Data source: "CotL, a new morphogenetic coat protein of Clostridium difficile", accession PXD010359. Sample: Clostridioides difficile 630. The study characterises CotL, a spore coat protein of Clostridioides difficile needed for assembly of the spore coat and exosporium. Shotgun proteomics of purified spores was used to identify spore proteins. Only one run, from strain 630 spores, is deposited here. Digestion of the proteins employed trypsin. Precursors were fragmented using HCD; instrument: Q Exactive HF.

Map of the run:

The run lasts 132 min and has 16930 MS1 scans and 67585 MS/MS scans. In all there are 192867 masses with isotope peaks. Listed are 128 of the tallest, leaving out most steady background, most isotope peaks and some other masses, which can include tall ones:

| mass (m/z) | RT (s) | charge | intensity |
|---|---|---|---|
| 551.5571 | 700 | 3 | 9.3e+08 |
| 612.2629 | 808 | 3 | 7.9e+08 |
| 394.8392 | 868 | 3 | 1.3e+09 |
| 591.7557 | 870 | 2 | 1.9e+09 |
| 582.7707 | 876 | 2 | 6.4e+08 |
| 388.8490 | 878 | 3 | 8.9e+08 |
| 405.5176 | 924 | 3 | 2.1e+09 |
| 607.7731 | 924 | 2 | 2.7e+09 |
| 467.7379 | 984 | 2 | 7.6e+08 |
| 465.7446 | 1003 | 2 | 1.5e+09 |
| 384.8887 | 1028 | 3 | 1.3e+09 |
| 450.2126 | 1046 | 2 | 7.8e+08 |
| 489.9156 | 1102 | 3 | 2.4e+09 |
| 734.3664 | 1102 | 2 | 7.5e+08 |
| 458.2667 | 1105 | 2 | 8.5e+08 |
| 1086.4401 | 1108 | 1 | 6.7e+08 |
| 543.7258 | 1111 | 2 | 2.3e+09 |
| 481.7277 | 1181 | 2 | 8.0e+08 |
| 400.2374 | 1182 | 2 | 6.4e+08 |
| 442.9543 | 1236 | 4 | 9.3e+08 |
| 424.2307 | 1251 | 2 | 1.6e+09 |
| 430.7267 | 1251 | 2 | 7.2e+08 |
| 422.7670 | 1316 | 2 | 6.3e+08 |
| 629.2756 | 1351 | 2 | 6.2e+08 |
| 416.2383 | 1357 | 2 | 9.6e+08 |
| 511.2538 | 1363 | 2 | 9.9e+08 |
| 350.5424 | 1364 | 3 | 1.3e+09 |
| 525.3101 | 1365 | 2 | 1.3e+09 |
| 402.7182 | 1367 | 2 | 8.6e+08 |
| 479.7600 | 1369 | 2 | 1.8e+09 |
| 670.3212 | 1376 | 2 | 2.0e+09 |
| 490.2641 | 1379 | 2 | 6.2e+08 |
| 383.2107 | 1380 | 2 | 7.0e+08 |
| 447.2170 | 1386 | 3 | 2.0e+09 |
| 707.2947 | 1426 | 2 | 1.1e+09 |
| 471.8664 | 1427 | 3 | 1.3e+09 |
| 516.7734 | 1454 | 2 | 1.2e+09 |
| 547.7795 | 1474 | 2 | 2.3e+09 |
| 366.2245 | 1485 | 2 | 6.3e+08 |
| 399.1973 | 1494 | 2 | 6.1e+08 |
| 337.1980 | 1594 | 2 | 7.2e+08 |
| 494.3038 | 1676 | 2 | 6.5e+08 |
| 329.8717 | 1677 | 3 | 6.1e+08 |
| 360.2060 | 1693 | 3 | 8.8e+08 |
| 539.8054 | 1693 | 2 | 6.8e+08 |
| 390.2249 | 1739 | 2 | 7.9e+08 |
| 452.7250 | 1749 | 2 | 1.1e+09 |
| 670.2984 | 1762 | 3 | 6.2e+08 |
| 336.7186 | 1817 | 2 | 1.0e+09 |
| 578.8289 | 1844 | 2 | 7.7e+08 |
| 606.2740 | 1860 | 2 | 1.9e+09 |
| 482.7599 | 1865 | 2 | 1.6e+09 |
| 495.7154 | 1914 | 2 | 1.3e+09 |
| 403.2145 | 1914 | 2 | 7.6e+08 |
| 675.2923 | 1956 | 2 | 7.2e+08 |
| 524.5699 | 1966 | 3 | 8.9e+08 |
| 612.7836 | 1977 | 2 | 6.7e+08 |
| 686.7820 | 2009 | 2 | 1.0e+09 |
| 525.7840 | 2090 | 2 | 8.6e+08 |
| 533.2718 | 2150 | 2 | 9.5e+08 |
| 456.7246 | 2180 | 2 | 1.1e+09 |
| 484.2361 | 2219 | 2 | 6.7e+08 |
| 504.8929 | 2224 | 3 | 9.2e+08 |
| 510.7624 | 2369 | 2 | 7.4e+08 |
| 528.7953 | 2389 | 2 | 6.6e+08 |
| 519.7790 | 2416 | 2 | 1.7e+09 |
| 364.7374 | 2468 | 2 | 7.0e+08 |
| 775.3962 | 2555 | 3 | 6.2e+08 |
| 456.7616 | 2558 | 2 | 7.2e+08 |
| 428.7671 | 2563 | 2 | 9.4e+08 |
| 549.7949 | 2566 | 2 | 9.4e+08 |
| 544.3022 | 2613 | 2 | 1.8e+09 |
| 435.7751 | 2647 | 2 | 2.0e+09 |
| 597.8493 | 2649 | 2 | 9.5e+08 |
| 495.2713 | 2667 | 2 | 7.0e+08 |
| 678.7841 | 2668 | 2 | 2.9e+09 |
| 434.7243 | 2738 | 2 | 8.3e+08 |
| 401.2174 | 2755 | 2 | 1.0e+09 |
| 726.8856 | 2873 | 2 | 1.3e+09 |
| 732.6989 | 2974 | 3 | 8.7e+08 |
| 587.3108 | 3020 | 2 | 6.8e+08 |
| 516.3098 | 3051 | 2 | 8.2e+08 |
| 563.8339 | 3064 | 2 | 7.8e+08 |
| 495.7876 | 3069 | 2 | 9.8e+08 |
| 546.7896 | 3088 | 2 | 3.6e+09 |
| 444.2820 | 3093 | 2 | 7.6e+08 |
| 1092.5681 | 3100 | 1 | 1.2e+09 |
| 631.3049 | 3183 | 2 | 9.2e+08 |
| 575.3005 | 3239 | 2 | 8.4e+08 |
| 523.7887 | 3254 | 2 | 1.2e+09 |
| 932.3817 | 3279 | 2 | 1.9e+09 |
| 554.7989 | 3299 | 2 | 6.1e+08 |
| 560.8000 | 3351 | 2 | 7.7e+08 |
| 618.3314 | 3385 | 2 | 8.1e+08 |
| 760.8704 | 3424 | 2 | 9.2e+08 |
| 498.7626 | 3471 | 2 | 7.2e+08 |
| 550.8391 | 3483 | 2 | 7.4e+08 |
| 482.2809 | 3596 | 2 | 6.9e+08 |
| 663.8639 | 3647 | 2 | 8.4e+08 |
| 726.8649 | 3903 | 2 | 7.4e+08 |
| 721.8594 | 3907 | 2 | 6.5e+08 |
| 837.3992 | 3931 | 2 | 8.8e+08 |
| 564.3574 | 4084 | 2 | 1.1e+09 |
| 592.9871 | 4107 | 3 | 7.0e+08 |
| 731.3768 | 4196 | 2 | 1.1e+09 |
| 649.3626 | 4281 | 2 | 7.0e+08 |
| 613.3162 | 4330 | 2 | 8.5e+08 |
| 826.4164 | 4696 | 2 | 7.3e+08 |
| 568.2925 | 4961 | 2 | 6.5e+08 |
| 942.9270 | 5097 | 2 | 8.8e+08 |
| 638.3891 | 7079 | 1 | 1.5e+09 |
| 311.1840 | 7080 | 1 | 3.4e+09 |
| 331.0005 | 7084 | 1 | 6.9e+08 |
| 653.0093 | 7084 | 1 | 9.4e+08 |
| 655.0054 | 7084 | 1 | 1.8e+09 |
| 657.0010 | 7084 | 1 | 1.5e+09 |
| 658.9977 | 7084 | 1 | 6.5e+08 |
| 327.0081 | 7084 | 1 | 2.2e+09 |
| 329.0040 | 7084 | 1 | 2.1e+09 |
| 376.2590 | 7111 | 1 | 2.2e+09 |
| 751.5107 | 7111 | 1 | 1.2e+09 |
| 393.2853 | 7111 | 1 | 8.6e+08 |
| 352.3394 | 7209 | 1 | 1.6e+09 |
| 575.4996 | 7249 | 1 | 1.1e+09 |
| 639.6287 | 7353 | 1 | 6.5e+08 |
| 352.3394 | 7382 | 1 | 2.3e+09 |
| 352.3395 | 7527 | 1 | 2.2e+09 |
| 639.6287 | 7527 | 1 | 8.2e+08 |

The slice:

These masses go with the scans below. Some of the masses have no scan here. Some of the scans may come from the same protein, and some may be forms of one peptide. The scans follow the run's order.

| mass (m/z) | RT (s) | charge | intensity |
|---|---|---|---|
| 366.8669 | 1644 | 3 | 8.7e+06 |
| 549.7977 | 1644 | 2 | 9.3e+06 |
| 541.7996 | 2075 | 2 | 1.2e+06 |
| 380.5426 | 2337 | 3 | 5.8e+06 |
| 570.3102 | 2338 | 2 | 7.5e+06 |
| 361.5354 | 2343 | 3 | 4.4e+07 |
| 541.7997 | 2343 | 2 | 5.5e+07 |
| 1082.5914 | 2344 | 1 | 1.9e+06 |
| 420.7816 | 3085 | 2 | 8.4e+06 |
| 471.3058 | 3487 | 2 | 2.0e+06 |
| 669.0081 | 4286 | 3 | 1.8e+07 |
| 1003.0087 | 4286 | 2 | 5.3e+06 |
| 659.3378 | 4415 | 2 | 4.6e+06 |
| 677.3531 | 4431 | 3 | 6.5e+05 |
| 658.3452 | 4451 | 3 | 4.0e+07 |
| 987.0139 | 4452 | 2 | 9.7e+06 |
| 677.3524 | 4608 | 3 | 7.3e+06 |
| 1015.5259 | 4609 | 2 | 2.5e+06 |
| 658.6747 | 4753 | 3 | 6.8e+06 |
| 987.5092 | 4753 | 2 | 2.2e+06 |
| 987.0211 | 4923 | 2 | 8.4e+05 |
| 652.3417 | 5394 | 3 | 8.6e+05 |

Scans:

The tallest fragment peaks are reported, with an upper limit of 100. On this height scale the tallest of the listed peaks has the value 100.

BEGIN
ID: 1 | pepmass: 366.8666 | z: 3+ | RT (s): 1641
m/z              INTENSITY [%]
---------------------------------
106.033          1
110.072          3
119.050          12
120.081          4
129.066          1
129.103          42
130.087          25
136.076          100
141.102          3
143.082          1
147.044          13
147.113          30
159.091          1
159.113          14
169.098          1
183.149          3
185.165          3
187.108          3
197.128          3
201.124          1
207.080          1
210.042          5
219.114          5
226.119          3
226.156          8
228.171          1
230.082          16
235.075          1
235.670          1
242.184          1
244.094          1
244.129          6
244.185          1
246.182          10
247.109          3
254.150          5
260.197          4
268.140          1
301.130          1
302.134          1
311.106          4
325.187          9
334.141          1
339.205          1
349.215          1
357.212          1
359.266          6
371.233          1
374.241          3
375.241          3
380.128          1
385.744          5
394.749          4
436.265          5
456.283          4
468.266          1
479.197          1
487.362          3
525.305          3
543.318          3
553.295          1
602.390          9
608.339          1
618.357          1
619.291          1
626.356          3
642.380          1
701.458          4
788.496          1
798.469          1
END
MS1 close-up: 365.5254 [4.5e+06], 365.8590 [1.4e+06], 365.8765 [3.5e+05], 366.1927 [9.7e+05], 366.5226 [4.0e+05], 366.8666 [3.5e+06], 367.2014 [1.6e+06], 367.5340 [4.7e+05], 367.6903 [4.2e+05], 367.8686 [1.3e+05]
Putative IDs:
1. YM(ox)SVDKIVK | very high, 99%
Matched peaks: 147.113 is y1, 246.182 is y2, 359.266 is y3, 487.362 is y4, 244.185 is y4 2+, 602.390 is y5, 701.458 is y6, 788.496 is y7, 394.749 is y7 2+, 468.266 is y8 2+, 311.106 is b2, 129.103 is y1-H2O, 130.087 is y1-NH3, 228.171 is y2-H2O, 235.670 is y4-NH3 2+, 385.744 is y7-H2O 2+, 436.265 is y8-CH4SO 2+, 247.109 is b2-CH4SO, 334.141 is b3-CH4SO, 380.128 is b3-H2O, 479.197 is b4-H2O, 159.113 is int(SV-CO), 169.098 is int(SV-H2O), 187.108 is int(SV), 207.080 is int(M(ox)S-CO), 235.075 is int(M(ox)S), 244.129 is int(DK), 302.134 is int(SVD), 357.212 is int(DKI), 456.283 is int(VDKI), 136.076 is imm Y

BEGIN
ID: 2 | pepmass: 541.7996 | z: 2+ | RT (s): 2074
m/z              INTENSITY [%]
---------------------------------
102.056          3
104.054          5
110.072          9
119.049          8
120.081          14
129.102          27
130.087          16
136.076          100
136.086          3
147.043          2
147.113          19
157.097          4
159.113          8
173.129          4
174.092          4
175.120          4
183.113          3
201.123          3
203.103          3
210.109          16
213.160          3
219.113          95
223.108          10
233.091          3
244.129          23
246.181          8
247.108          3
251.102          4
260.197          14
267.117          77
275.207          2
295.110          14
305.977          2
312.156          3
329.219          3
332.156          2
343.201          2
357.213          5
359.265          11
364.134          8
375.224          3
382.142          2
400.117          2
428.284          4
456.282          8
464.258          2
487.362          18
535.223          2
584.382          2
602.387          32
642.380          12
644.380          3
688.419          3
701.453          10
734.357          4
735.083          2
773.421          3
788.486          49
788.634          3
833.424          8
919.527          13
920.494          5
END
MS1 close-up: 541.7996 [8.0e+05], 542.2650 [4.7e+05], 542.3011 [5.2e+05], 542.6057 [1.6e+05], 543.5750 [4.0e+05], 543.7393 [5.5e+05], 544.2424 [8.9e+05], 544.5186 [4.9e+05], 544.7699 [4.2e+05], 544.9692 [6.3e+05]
Compared with scan 1, the neutral mass is about 15.99 Da lighter. Shared peaks include scan 1's y1, y2, y3, y4, y5, y6 and y7. Shifted by that mass: scan 1's b2 to 295.110.
Putative IDs:
1. YMSVDKIVK | very high, 99%
Matched peaks: 147.113 is y1, 246.181 is y2, 359.265 is y3, 487.362 is y4, 602.387 is y5, 701.453 is y6, 788.486 is y7, 919.527 is y8, 295.110 is b2, 382.142 is b3, 129.102 is y1-H2O, 130.087 is y1-NH3, 584.382 is y5-H2O, 364.134 is b3-H2O, 267.117 is a2, 213.160 is int(IV), 244.129 is int(DK), 357.213 is int(DKI), 456.282 is int(VDKI), 104.054 is imm M, 136.076 is imm Y

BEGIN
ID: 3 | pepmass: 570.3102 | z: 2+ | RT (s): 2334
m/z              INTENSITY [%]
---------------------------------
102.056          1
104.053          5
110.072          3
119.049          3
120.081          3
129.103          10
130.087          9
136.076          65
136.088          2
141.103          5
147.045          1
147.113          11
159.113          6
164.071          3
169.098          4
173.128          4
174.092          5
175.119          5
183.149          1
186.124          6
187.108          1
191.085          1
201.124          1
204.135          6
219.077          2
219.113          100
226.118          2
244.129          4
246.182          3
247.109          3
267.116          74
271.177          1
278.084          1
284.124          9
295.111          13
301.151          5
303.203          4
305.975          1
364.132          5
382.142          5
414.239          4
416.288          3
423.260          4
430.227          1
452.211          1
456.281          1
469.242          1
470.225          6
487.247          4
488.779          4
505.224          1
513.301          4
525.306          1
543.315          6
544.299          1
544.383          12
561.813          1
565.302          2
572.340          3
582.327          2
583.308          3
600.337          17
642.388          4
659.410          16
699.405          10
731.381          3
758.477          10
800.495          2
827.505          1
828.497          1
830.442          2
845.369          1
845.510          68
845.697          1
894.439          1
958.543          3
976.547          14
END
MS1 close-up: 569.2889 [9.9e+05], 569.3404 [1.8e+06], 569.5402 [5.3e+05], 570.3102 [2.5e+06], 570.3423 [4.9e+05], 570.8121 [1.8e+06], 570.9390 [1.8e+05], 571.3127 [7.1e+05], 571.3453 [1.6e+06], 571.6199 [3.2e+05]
Putative IDs:
1. YMSVDK(cam)IVK | low, 50%
2. YMSVDKIVK(cam) | very low, 10%
Localization is not certain.
Matched peaks (best match): 147.113 is y1, 246.182 is y2, 544.383 is y4, 659.410 is y5, 758.477 is y6, 845.510 is y7, 423.260 is y7 2+, 976.547 is y8, 488.779 is y8 2+, 295.111 is b2, 382.142 is b3, 894.439 is b7, 129.103 is y1-H2O, 130.087 is y1-NH3, 642.388 is y5-NH3, 827.505 is y7-H2O, 958.543 is y8-H2O, 364.132 is b3-H2O, 267.116 is a2, 159.113 is int(SV-CO), 169.098 is int(SV-H2O), 187.108 is int(SV), 301.151 is int(DK(cam)), 513.301 is int(VDK(cam)I), 104.053 is imm M, 136.076 is imm Y

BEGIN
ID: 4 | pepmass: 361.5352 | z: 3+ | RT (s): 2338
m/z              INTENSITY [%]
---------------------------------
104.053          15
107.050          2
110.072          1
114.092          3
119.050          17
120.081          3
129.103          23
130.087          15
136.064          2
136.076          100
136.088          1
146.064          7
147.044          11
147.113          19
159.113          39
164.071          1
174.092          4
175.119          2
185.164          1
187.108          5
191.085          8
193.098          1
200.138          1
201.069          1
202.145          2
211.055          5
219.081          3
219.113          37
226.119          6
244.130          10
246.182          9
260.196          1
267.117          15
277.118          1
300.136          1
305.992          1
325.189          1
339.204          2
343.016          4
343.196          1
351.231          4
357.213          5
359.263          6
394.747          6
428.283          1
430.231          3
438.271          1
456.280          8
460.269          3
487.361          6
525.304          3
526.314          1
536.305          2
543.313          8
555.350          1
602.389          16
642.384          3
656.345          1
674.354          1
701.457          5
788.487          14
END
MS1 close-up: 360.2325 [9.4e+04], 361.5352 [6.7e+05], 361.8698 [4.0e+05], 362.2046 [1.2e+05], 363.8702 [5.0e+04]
The same neutral mass as scan 2, in a different charge state, but 4 min later. Shared peaks include that scan's y1, y2, y3, y4, y5, y6 and y7.
Putative IDs:
1. YMSVDKIVK | very high, 99%
Matched peaks: 147.113 is y1, 246.182 is y2, 359.263 is y3, 487.361 is y4, 602.389 is y5, 701.457 is y6, 351.231 is y6 2+, 788.487 is y7, 394.747 is y7 2+, 460.269 is y8 2+, 129.103 is y1-H2O, 130.087 is y1-NH3, 267.117 is a2, 159.113 is int(SV-CO), 187.108 is int(SV), 191.085 is int(MS-CO), 201.069 is int(MS-H2O), 219.081 is int(MS), 244.130 is int(DK), 343.196 is int(VDK), 357.213 is int(DKI), 430.231 is int(SVDK), 456.280 is int(VDKI), 104.053 is imm M, 136.076 is imm Y

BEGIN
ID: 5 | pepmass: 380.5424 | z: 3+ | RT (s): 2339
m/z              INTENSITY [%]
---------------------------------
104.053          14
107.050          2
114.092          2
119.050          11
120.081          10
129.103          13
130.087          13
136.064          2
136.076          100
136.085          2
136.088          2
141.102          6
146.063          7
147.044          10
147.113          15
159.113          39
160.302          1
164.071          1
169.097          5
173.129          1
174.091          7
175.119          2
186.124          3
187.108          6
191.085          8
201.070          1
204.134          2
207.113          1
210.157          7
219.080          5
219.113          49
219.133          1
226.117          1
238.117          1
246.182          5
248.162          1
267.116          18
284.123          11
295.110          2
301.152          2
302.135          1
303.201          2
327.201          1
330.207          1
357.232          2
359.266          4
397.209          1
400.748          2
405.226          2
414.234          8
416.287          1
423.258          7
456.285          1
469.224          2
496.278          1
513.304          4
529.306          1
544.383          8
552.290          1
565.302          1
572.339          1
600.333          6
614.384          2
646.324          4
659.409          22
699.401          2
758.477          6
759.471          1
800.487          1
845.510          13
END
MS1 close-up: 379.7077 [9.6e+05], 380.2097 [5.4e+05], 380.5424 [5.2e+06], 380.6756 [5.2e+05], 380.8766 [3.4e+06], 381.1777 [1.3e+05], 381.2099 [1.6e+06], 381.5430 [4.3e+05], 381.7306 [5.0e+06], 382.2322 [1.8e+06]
Against scan 2, the neutral mass is about 57.02 Da heavier. Recurring here: scan 2's b2, y1, y2 and y3. Shifted by that mass: scan 2's y4 to 544.383, y5 to 659.409, y6 to 758.477, y7 to 845.510.
Putative IDs:
1. YMSVDK(cam)IVK | moderate, 70%
Matched peaks: 147.113 is y1, 246.182 is y2, 359.266 is y3, 544.383 is y4, 659.409 is y5, 330.207 is y5 2+, 758.477 is y6, 845.510 is y7, 423.258 is y7 2+, 295.110 is b2, 129.103 is y1-H2O, 130.087 is y1-NH3, 267.116 is a2, 159.113 is int(SV-CO), 169.097 is int(SV-H2O), 187.108 is int(SV), 191.085 is int(MS-CO), 201.070 is int(MS-H2O), 219.080 is int(MS), 284.123 is int(SVD-H2O), 301.152 is int(DK(cam)), 302.135 is int(SVD), 414.234 is int(DK(cam)I), 513.304 is int(VDK(cam)I), 104.053 is imm M, 136.076 is imm Y

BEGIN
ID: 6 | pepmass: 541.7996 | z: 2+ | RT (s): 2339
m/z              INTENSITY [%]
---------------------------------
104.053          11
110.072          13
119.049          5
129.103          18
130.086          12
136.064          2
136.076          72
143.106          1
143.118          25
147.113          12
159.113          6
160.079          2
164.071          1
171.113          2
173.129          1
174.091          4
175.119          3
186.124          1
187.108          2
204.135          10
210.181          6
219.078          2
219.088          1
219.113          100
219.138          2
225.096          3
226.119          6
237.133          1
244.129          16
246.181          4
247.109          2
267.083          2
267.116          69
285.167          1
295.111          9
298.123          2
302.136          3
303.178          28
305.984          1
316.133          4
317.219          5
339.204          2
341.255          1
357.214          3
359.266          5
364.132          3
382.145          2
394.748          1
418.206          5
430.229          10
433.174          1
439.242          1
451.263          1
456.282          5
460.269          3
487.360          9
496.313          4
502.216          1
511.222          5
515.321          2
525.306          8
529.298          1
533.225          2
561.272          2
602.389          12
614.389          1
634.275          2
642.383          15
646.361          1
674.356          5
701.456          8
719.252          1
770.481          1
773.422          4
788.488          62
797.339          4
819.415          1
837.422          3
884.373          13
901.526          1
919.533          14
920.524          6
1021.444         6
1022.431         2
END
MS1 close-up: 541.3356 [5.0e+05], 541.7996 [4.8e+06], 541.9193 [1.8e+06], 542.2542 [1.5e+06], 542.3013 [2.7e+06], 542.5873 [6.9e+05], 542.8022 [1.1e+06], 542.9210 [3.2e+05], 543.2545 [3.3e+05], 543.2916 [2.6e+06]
The same precursor as scan 2, but 4 min later. Recurring here: scan 2's y1, y2, y3, y4, y5, y6, y7 and y8.
Putative IDs:
1. YMSVDKIVK | very high, 99%
Matched peaks: 147.113 is y1, 246.181 is y2, 359.266 is y3, 487.360 is y4, 602.389 is y5, 701.456 is y6, 788.488 is y7, 394.748 is y7 2+, 919.533 is y8, 460.269 is y8 2+, 295.111 is b2, 382.145 is b3, 837.422 is b7, 129.103 is y1-H2O, 130.086 is y1-NH3, 341.255 is y3-H2O, 770.481 is y7-H2O, 901.526 is y8-H2O, 451.263 is y8-H2O 2+, 364.132 is b3-H2O, 819.415 is b7-H2O, 267.116 is a2, 159.113 is int(SV-CO), 187.108 is int(SV), 219.078 is int(MS), 244.129 is int(DK), 302.136 is int(SVD), 357.214 is int(DKI), 430.229 is int(SVDK), 433.174 is int(MSVD), 456.282 is int(VDKI), 104.053 is imm M, 136.076 is imm Y

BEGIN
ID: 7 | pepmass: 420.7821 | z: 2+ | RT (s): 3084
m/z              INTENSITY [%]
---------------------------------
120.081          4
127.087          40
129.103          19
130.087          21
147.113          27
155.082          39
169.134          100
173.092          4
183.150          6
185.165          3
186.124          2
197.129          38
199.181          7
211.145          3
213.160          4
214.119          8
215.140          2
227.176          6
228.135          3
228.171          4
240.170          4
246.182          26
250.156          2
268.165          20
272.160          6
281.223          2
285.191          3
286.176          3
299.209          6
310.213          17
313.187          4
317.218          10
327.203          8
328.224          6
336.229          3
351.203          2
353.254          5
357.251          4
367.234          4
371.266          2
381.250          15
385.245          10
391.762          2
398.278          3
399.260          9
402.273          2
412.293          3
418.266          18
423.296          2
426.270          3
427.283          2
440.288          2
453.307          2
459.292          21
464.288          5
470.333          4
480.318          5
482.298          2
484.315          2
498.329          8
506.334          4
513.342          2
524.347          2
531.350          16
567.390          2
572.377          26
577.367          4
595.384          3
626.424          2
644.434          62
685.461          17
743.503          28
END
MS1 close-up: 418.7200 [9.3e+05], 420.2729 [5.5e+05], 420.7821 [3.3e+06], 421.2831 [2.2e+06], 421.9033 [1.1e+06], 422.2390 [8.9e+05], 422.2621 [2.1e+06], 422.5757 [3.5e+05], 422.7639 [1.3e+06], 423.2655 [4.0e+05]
Putative IDs:
1. PVLLTAVK | very high, 99%
Matched peaks: 147.113 is y1, 246.182 is y2, 317.218 is y3, 418.266 is y4, 531.350 is y5, 644.434 is y6, 743.503 is y7, 197.129 is b2, 310.213 is b3, 423.296 is b4, 524.347 is b5, 595.384 is b6, 129.103 is y1-H2O, 130.087 is y1-NH3, 228.171 is y2-H2O, 299.209 is y3-H2O, 513.342 is y5-H2O, 626.424 is y6-H2O, 506.334 is b5-H2O, 577.367 is b6-H2O, 169.134 is a2, 567.390 is a6, 155.082 is int(TA-H2O), 173.092 is int(TA), 185.165 is int(VL-CO), 199.181 is int(LL-CO), 213.160 is int(VL), 215.140 is int(LT), 227.176 is int(LL), 268.165 is int(LTA-H2O), 272.160 is int(TAV), 286.176 is int(LTA), 328.224 is int(LLT), 385.245 is int(LTAV), 399.260 is int(LLTA)

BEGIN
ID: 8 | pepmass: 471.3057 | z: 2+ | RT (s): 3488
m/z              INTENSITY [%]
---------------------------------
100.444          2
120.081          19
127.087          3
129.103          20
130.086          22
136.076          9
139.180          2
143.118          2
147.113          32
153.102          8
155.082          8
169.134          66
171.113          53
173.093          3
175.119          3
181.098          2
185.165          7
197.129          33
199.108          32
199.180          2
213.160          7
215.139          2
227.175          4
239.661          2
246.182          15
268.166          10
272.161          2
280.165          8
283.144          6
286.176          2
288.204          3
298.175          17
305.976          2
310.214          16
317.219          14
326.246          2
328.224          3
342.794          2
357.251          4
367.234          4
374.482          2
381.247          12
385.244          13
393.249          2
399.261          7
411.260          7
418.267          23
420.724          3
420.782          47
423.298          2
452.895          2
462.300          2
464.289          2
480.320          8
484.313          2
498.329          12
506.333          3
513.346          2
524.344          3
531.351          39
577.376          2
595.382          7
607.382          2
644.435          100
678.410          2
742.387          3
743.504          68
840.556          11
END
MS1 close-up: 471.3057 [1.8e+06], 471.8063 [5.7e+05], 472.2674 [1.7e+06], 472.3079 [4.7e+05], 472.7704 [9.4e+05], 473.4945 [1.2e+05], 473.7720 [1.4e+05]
Relative to scan 7, the neutral mass is about 101.05 Da heavier. The peaks in common include that scan's y1, y2, y3, y4, y5, y6 and y7. Moved by the same mass: scan 7's b2 to 298.175 (b3 here), b3 to 411.260 (b4 here), b4 to 524.344 (b5 here).
Putative IDs:
1. TPVLLTAVK | very high, 99%
Matched peaks: 147.113 is y1, 246.182 is y2, 317.219 is y3, 418.267 is y4, 531.351 is y5, 644.435 is y6, 743.504 is y7, 840.556 is y8, 420.782 is y8 2+, 199.108 is b2, 298.175 is b3, 411.260 is b4, 524.344 is b5, 129.103 is y1-H2O, 130.086 is y1-NH3, 513.346 is y5-H2O, 181.098 is b2-H2O, 280.165 is b3-H2O, 393.249 is b4-H2O, 506.333 is b5-H2O, 607.382 is b6-H2O, 171.113 is a2, 462.300 is precursor-H2O 2+, 155.082 is int(TA-H2O), 169.134 is int(PV-CO), 173.093 is int(TA), 185.165 is int(VL-CO), 197.129 is int(PV), 199.180 is int(LL-CO), 213.160 is int(VL), 215.139 is int(LT), 227.175 is int(LL), 268.166 is int(LTA-H2O), 272.161 is int(TAV), 286.176 is int(LTA), 310.214 is int(PVL), 326.246 is int(VLL), 328.224 is int(LLT), 385.244 is int(LTAV), 399.261 is int(LLTA), 423.298 is int(PVLL), 595.382 is int(PVLLTA)

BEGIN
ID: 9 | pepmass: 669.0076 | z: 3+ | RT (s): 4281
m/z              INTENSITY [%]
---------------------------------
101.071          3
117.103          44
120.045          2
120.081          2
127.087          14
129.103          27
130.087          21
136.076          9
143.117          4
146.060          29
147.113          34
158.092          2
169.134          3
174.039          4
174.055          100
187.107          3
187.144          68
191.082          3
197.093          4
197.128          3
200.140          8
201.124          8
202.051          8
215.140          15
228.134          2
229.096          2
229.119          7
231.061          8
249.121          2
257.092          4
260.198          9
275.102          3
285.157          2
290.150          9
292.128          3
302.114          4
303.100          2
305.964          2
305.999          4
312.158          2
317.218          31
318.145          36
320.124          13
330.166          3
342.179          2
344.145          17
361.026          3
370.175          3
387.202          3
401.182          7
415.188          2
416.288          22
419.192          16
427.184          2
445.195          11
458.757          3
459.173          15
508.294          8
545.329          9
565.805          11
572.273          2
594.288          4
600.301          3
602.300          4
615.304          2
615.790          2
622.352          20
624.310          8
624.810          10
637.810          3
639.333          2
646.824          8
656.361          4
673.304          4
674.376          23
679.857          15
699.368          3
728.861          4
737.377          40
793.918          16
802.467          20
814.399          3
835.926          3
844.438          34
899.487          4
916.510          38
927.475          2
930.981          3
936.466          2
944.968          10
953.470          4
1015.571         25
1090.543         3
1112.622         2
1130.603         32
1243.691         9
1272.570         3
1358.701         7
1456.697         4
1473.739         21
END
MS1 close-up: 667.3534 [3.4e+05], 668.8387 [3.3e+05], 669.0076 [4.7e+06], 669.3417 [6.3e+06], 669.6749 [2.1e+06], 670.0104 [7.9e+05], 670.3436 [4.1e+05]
Putative IDs:
1. VW(diox)TIDDLDVNKEEVGLK | high, 90%
Matched peaks: 147.113 is y1, 260.198 is y2, 317.218 is y3, 416.288 is y4, 545.329 is y5, 674.376 is y6, 802.467 is y7, 916.510 is y8, 458.757 is y8 2+, 1015.571 is y9, 508.294 is y9 2+, 1130.603 is y10, 565.805 is y10 2+, 1243.691 is y11, 622.352 is y11 2+, 1358.701 is y12, 679.857 is y12 2+, 1473.739 is y13, 737.377 is y13 2+, 793.918 is y14 2+, 844.438 is y15 2+, 953.470 is y16 2+, 318.145 is b2, 419.192 is b3, 129.103 is y1-H2O, 130.087 is y1-NH3, 656.361 is y6-H2O, 899.487 is y8-NH3, 1456.697 is y13-NH3, 728.861 is y13-NH3 2+, 835.926 is y15-NH3 2+, 944.968 is y16-NH3 2+, 401.182 is b3-H2O, 290.150 is a2, 187.144 is int(TI-CO), 197.128 is int(TI-H2O), 201.124 is int(ID-CO), 215.140 is int(TI), 229.119 is int(ID), 231.061 is int(DD), 292.128 is int(W(diox)T-CO), 302.114 is int(W(diox)T-H2O), 312.158 is int(TID-H2O), 320.124 is int(W(diox)T), 330.166 is int(TID), 344.145 is int(IDD), 445.195 is int(TIDD), 459.173 is int(DDLD)

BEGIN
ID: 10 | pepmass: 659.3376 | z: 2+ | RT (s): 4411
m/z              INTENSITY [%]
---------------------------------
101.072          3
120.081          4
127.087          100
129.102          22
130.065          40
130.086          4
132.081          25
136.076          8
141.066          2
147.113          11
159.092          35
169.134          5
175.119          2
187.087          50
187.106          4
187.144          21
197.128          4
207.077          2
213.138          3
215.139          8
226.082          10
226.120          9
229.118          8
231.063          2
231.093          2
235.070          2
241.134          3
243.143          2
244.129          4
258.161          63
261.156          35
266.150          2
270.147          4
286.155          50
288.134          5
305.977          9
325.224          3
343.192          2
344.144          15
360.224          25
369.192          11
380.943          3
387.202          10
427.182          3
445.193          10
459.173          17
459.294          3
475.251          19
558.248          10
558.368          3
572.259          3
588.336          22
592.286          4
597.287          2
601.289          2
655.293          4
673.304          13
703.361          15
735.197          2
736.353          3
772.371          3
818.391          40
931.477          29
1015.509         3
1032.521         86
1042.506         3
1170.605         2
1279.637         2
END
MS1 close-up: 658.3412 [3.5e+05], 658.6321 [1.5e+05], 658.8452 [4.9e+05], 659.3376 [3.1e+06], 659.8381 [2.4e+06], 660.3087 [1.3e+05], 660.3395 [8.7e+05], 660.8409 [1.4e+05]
Putative IDs:
1. VWTIDDLDVNK | very high, 99%
Matched peaks: 147.113 is y1, 261.156 is y2, 360.224 is y3, 475.251 is y4, 588.336 is y5, 703.361 is y6, 818.391 is y7, 931.477 is y8, 1032.521 is y9, 286.155 is b2, 387.202 is b3, 129.102 is y1-H2O, 130.086 is y1-NH3, 243.143 is y2-H2O, 244.129 is y2-NH3, 601.289 is y10-NH3 2+, 369.192 is b3-H2O, 258.161 is a2, 187.144 is int(TI-CO), 197.128 is int(TI-H2O), 215.139 is int(TI), 229.118 is int(ID), 231.063 is int(DD), 288.134 is int(WT), 344.144 is int(IDD), 445.193 is int(TIDD), 459.173 is int(DDLD), 159.092 is imm W

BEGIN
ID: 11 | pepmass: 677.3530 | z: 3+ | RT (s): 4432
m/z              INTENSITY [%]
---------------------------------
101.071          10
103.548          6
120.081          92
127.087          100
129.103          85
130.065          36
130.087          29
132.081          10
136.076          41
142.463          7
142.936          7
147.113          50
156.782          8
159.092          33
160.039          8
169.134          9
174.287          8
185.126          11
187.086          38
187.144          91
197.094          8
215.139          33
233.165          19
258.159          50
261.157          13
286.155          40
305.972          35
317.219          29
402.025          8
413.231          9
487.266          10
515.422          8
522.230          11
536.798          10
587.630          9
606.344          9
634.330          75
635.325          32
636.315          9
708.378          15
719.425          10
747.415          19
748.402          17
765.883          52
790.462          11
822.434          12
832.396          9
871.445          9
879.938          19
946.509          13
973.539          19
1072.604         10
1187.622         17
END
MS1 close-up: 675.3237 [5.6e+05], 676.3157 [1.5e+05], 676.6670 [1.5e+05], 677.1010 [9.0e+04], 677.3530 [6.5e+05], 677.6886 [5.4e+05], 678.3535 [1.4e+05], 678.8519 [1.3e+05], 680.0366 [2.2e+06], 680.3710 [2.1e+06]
Putative IDs:
1. VWTIDDLDVNK(cam)EEVGLK | low, 50%
2. VWTIDDLDVNKE(cam)EVGLK | very low, 10%
3. VWTIDDLDVNKEE(cam)VGLK | very low, 10%
Localization is not certain.
Matched peaks (best match): 147.113 is y1, 317.219 is y3, 973.539 is y8, 487.266 is y8 2+, 1072.604 is y9, 536.798 is y9 2+, 1187.622 is y10, 708.378 is y12 2+, 765.883 is y13 2+, 822.434 is y14 2+, 286.155 is b2, 129.103 is y1-H2O, 130.087 is y1-NH3, 258.159 is a2, 159.092 is imm W

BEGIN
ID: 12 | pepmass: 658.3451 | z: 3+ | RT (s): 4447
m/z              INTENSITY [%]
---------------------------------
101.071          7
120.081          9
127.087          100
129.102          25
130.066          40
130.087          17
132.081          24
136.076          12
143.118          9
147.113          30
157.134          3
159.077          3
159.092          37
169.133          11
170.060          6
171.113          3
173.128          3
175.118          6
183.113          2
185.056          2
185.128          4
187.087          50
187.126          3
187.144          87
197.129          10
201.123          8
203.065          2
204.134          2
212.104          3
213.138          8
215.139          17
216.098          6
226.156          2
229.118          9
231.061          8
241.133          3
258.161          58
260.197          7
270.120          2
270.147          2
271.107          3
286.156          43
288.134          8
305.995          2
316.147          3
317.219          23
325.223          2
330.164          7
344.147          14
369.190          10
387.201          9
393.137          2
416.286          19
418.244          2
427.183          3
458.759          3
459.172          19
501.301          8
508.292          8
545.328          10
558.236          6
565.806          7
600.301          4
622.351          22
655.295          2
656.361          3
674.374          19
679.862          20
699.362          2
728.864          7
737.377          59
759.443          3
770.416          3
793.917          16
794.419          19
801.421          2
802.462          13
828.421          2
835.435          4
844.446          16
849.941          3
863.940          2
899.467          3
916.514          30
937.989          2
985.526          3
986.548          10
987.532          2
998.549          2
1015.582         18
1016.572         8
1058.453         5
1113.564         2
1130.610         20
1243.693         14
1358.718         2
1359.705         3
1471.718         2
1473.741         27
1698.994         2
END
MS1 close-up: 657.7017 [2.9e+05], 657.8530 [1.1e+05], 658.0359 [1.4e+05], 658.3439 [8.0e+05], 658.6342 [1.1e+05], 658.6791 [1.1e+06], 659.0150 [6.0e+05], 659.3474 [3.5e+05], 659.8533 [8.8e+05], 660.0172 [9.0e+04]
Compared with scan 9, the neutral mass is about 31.99 Da lighter. Shared peaks include that scan's y11, y11 2+, y12, y12 2+, y13, y13 2+, y14 2+ and y15 2+. Moved by the same mass: scan 9's b2 to 286.156, b3 to 387.201.
Putative IDs:
1. VWTIDDLDVNKEEVGLK | very high, 99%
Matched peaks: 147.113 is y1, 260.197 is y2, 317.219 is y3, 416.286 is y4, 545.328 is y5, 674.374 is y6, 802.462 is y7, 916.514 is y8, 458.759 is y8 2+, 1015.582 is y9, 508.292 is y9 2+, 1130.610 is y10, 565.806 is y10 2+, 1243.693 is y11, 622.351 is y11 2+, 1358.718 is y12, 679.862 is y12 2+, 1473.741 is y13, 737.377 is y13 2+, 793.917 is y14 2+, 844.446 is y15 2+, 286.156 is b2, 387.201 is b3, 129.102 is y1-H2O, 130.087 is y1-NH3, 656.361 is y6-H2O, 998.549 is y9-NH3, 728.864 is y13-NH3 2+, 835.435 is y15-H2O 2+, 369.190 is b3-H2O, 258.161 is a2, 143.118 is int(GL-CO), 171.113 is int(GL), 187.144 is int(TI-CO), 197.129 is int(TI-H2O), 201.123 is int(ID-CO), 203.065 is int(DD-CO), 215.139 is int(TI), 229.118 is int(ID), 231.061 is int(DD), 288.134 is int(WT), 330.164 is int(TID), 344.147 is int(IDD), 459.172 is int(DDLD), 159.092 is imm W, 794.419 is y14 2+ isotope

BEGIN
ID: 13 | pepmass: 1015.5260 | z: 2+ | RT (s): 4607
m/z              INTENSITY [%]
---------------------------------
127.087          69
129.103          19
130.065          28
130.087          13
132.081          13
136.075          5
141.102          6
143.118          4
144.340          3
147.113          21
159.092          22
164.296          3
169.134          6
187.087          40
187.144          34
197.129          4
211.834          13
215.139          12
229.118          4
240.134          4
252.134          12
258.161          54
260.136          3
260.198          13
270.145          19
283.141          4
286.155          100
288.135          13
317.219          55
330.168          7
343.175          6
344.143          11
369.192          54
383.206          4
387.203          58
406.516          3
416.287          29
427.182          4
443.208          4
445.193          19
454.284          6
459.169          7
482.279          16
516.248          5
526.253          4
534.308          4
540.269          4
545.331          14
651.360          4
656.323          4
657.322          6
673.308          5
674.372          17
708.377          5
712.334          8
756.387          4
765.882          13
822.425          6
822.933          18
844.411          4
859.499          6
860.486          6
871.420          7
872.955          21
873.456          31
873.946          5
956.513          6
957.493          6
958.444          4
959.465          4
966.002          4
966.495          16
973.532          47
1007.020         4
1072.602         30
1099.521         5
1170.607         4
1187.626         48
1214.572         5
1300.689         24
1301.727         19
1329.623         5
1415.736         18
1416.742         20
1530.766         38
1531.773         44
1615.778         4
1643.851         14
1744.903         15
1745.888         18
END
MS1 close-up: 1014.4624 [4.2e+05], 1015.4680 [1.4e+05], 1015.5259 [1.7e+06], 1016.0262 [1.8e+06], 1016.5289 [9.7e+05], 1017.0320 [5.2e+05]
Relative to scan 12, this peptide measures about 57.02 Da heavier. Shared peaks include that scan's b2, b3, y1, y2, y3, y4, y5 and y6. Shifted by that mass: scan 12's y7 to 859.499, y8 to 973.532, y9 to 1072.602, y10 to 1187.626, y12 to 1415.736.
Putative IDs:
1. VWTIDDLDVNK(cam)EEVGLK | high, 90%
Matched peaks: 147.113 is y1, 260.198 is y2, 317.219 is y3, 416.287 is y4, 545.331 is y5, 674.372 is y6, 859.499 is y7, 973.532 is y8, 1072.602 is y9, 1187.626 is y10, 1415.736 is y12, 708.377 is y12 2+, 1530.766 is y13, 765.882 is y13 2+, 1643.851 is y14, 822.425 is y14 2+, 1744.903 is y15, 872.955 is y15 2+, 966.002 is y16 2+, 286.155 is b2, 387.203 is b3, 958.444 is b8, 129.103 is y1-H2O, 130.087 is y1-NH3, 956.513 is y8-NH3, 1170.607 is y10-NH3, 369.192 is b3-H2O, 482.279 is b4-H2O, 712.334 is b6-H2O, 258.161 is a2, 1007.020 is precursor-NH3 2+, 187.144 is int(TI-CO), 197.129 is int(TI-H2O), 215.139 is int(TI), 229.118 is int(ID), 288.135 is int(WT), 330.168 is int(TID), 344.143 is int(IDD), 445.193 is int(TIDD), 459.169 is int(DDLD), 516.248 is int(WTID), 159.092 is imm W, 873.456 is y15 2+ isotope, 1416.742 is y12 isotope, 1531.773 is y13 isotope

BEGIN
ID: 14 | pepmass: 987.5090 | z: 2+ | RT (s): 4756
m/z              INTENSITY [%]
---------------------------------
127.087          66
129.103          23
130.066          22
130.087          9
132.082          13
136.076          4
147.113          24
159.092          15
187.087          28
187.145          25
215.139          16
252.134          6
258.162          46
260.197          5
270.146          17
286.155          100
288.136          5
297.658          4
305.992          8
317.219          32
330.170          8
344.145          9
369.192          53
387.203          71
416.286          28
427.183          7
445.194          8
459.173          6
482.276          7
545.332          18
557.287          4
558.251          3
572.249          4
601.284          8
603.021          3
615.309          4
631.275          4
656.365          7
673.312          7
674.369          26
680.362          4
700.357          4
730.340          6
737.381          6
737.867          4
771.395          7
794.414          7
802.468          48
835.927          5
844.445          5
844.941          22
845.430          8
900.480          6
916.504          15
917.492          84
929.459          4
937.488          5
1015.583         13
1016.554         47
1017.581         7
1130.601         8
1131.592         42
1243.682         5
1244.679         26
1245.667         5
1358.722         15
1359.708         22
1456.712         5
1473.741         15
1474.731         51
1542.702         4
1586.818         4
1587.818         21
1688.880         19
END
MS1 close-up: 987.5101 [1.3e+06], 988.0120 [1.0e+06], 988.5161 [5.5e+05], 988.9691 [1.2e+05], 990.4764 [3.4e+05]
Relative to scan 12, this peptide measures about 0.99 Da heavier. Shared peaks include that scan's b3, y1, y2, y3, y4, y5, y6 and y7. Shifted by that mass: scan 12's y8 to 917.492, y9 to 1016.554, y10 to 1131.592, y11 to 1244.679, y12 to 1359.708.
Putative IDs:
1. VWTIDDLDVN(deam)KEEVGLK | very high, 98%
Matched peaks: 147.113 is y1, 260.197 is y2, 317.219 is y3, 416.286 is y4, 545.332 is y5, 674.369 is y6, 802.468 is y7, 917.492 is y8, 1016.554 is y9, 1131.592 is y10, 1244.679 is y11, 1359.708 is y12, 680.362 is y12 2+, 1474.731 is y13, 737.867 is y13 2+, 1587.818 is y14, 794.414 is y14 2+, 1688.880 is y15, 844.941 is y15 2+, 286.155 is b2, 387.203 is b3, 615.309 is b5, 730.340 is b6, 129.103 is y1-H2O, 130.087 is y1-NH3, 656.365 is y6-H2O, 900.480 is y8-NH3, 557.287 is y10-H2O 2+, 1456.712 is y13-H2O, 835.927 is y15-H2O 2+, 929.459 is y16-NH3 2+, 369.192 is b3-H2O, 482.276 is b4-H2O, 258.162 is a2, 187.145 is int(TI-CO), 215.139 is int(TI), 288.136 is int(WT), 330.170 is int(TID), 344.145 is int(IDD), 445.194 is int(TIDD), 459.173 is int(DDLD), 159.092 is imm W

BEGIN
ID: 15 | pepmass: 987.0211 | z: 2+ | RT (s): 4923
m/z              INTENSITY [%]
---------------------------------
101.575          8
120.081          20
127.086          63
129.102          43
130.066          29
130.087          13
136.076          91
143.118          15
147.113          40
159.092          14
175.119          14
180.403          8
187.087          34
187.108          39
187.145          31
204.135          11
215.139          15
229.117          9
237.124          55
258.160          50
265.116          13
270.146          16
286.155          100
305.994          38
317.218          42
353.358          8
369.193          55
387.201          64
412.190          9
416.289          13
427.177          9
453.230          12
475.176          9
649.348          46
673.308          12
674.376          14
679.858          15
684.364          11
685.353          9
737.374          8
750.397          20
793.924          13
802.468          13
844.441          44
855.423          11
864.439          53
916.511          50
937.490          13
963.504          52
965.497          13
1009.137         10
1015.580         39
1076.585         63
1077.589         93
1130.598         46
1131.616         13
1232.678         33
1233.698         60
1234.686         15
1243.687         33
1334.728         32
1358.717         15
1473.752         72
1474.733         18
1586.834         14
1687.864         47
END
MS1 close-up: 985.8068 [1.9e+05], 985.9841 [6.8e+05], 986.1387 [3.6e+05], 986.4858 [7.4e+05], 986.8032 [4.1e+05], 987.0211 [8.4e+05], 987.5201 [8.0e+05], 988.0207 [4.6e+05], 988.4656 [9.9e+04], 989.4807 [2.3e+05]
The same neutral mass as scan 12, in a different charge state, but 8 min later. Recurring here: scan 12's y10, y11, y12, y12 2+, y13, y13 2+, y14 2+ and y15 2+.
Putative IDs:
1. VWTIDDLDVNKEEVGLK | high, 90%
Matched peaks: 147.113 is y1, 317.218 is y3, 416.289 is y4, 674.376 is y6, 802.468 is y7, 916.511 is y8, 1015.580 is y9, 1130.598 is y10, 1243.687 is y11, 1358.717 is y12, 679.858 is y12 2+, 1473.752 is y13, 737.374 is y13 2+, 1586.834 is y14, 793.924 is y14 2+, 1687.864 is y15, 844.441 is y15 2+, 937.490 is y16 2+, 286.155 is b2, 387.201 is b3, 129.102 is y1-H2O, 130.087 is y1-NH3, 369.193 is b3-H2O, 258.160 is a2, 187.145 is int(TI-CO), 215.139 is int(TI), 229.117 is int(ID), 159.092 is imm W

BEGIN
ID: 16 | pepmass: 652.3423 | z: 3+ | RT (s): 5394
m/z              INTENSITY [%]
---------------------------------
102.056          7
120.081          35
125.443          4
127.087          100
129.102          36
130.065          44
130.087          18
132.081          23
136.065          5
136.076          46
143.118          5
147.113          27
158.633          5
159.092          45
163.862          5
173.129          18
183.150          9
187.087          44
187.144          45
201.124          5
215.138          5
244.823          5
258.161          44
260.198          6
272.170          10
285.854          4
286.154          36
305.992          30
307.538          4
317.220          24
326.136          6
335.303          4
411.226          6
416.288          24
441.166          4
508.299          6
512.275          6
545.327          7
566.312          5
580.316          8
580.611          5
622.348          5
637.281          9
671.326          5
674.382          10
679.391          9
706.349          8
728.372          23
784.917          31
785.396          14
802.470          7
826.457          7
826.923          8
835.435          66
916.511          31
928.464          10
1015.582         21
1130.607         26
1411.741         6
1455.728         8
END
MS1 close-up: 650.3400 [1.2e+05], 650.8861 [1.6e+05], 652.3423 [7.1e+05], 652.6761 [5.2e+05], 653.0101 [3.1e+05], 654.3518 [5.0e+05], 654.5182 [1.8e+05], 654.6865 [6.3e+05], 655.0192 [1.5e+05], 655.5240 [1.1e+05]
Putative IDs:
1. VWTID(-h2o)DLDVNKEEVGLK | low, 45%
2. VWTIDD(-h2o)LDVNKEEVGLK | low, 45%
Localization is not certain.
Matched peaks (best match): 147.113 is y1, 260.198 is y2, 317.220 is y3, 416.288 is y4, 545.327 is y5, 674.382 is y6, 802.470 is y7, 916.511 is y8, 1015.582 is y9, 508.299 is y9 2+, 1130.607 is y10, 622.348 is y11 2+, 1455.728 is y13, 728.372 is y13 2+, 784.917 is y14 2+, 835.435 is y15 2+, 928.464 is y16 2+, 286.154 is b2, 129.102 is y1-H2O, 130.087 is y1-NH3, 826.923 is y15-NH3 2+, 258.161 is a2, 187.144 is int(TI-CO), 215.138 is int(TI), 326.136 is int(ID(-h2o)D), 441.166 is int(D(-h2o)DLD), 102.056 is imm E, 159.092 is imm W

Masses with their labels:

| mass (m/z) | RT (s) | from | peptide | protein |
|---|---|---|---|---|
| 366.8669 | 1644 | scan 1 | YM(ox)SVDKIVK | etfB1 |
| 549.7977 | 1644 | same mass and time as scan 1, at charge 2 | YM(ox)SVDKIVK | etfB1 |
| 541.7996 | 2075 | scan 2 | YMSVDKIVK | etfB1 |
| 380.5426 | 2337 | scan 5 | YMSVDK(cam)IVK (uncertain) | etfB1, if the peptide is right |
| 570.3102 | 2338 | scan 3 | YMSVDK(cam)IVK (only a guess) | etfB1, if the peptide is right |
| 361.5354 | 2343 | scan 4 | YMSVDKIVK | etfB1 |
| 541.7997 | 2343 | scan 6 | YMSVDKIVK | etfB1 |
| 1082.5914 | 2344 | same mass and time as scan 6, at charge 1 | YMSVDKIVK | etfB1 |
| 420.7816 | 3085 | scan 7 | PVLLTAVK | etfB1 |
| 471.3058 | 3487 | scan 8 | TPVLLTAVK | etfB1 |
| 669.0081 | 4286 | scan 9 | VW(diox)TIDDLDVNKEEVGLK | etfB1 |
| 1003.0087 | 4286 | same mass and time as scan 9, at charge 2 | VW(diox)TIDDLDVNKEEVGLK | etfB1 |
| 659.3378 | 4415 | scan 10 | VWTIDDLDVNK | etfB1 |
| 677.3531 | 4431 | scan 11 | VWTIDDLDVNK(cam)EEVGLK (only a guess) | etfB1, if the peptide is right |
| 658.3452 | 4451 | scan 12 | VWTIDDLDVNKEEVGLK | etfB1 |
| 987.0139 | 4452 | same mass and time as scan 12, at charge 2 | VWTIDDLDVNKEEVGLK | etfB1 |
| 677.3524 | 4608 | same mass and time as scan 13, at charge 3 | VWTIDDLDVNK(cam)EEVGLK | etfB1 |
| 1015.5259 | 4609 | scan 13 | VWTIDDLDVNK(cam)EEVGLK | etfB1 |
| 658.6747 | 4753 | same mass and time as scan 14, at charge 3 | VWTIDDLDVN(deam)KEEVGLK | etfB1 |
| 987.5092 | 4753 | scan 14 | VWTIDDLDVN(deam)KEEVGLK | etfB1 |
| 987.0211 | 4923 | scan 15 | VWTIDDLDVNKEEVGLK | etfB1 |
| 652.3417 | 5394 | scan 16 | VWTID(-h2o)DLDVNKEEVGLK (site uncertain) | etfB1 |

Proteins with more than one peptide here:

- Scans 1, 2, 4, 6, 7, 8, 9, 10, 12, 13, 14, 15 and 16: 5 peptides of Electron transfer flavoprotein small subunit (etfB1, Q188I4). These scans cover residues 172-180, 187-195 and 203-219 of its 261 residues. Scans 3, 5 and 11 may belong here too.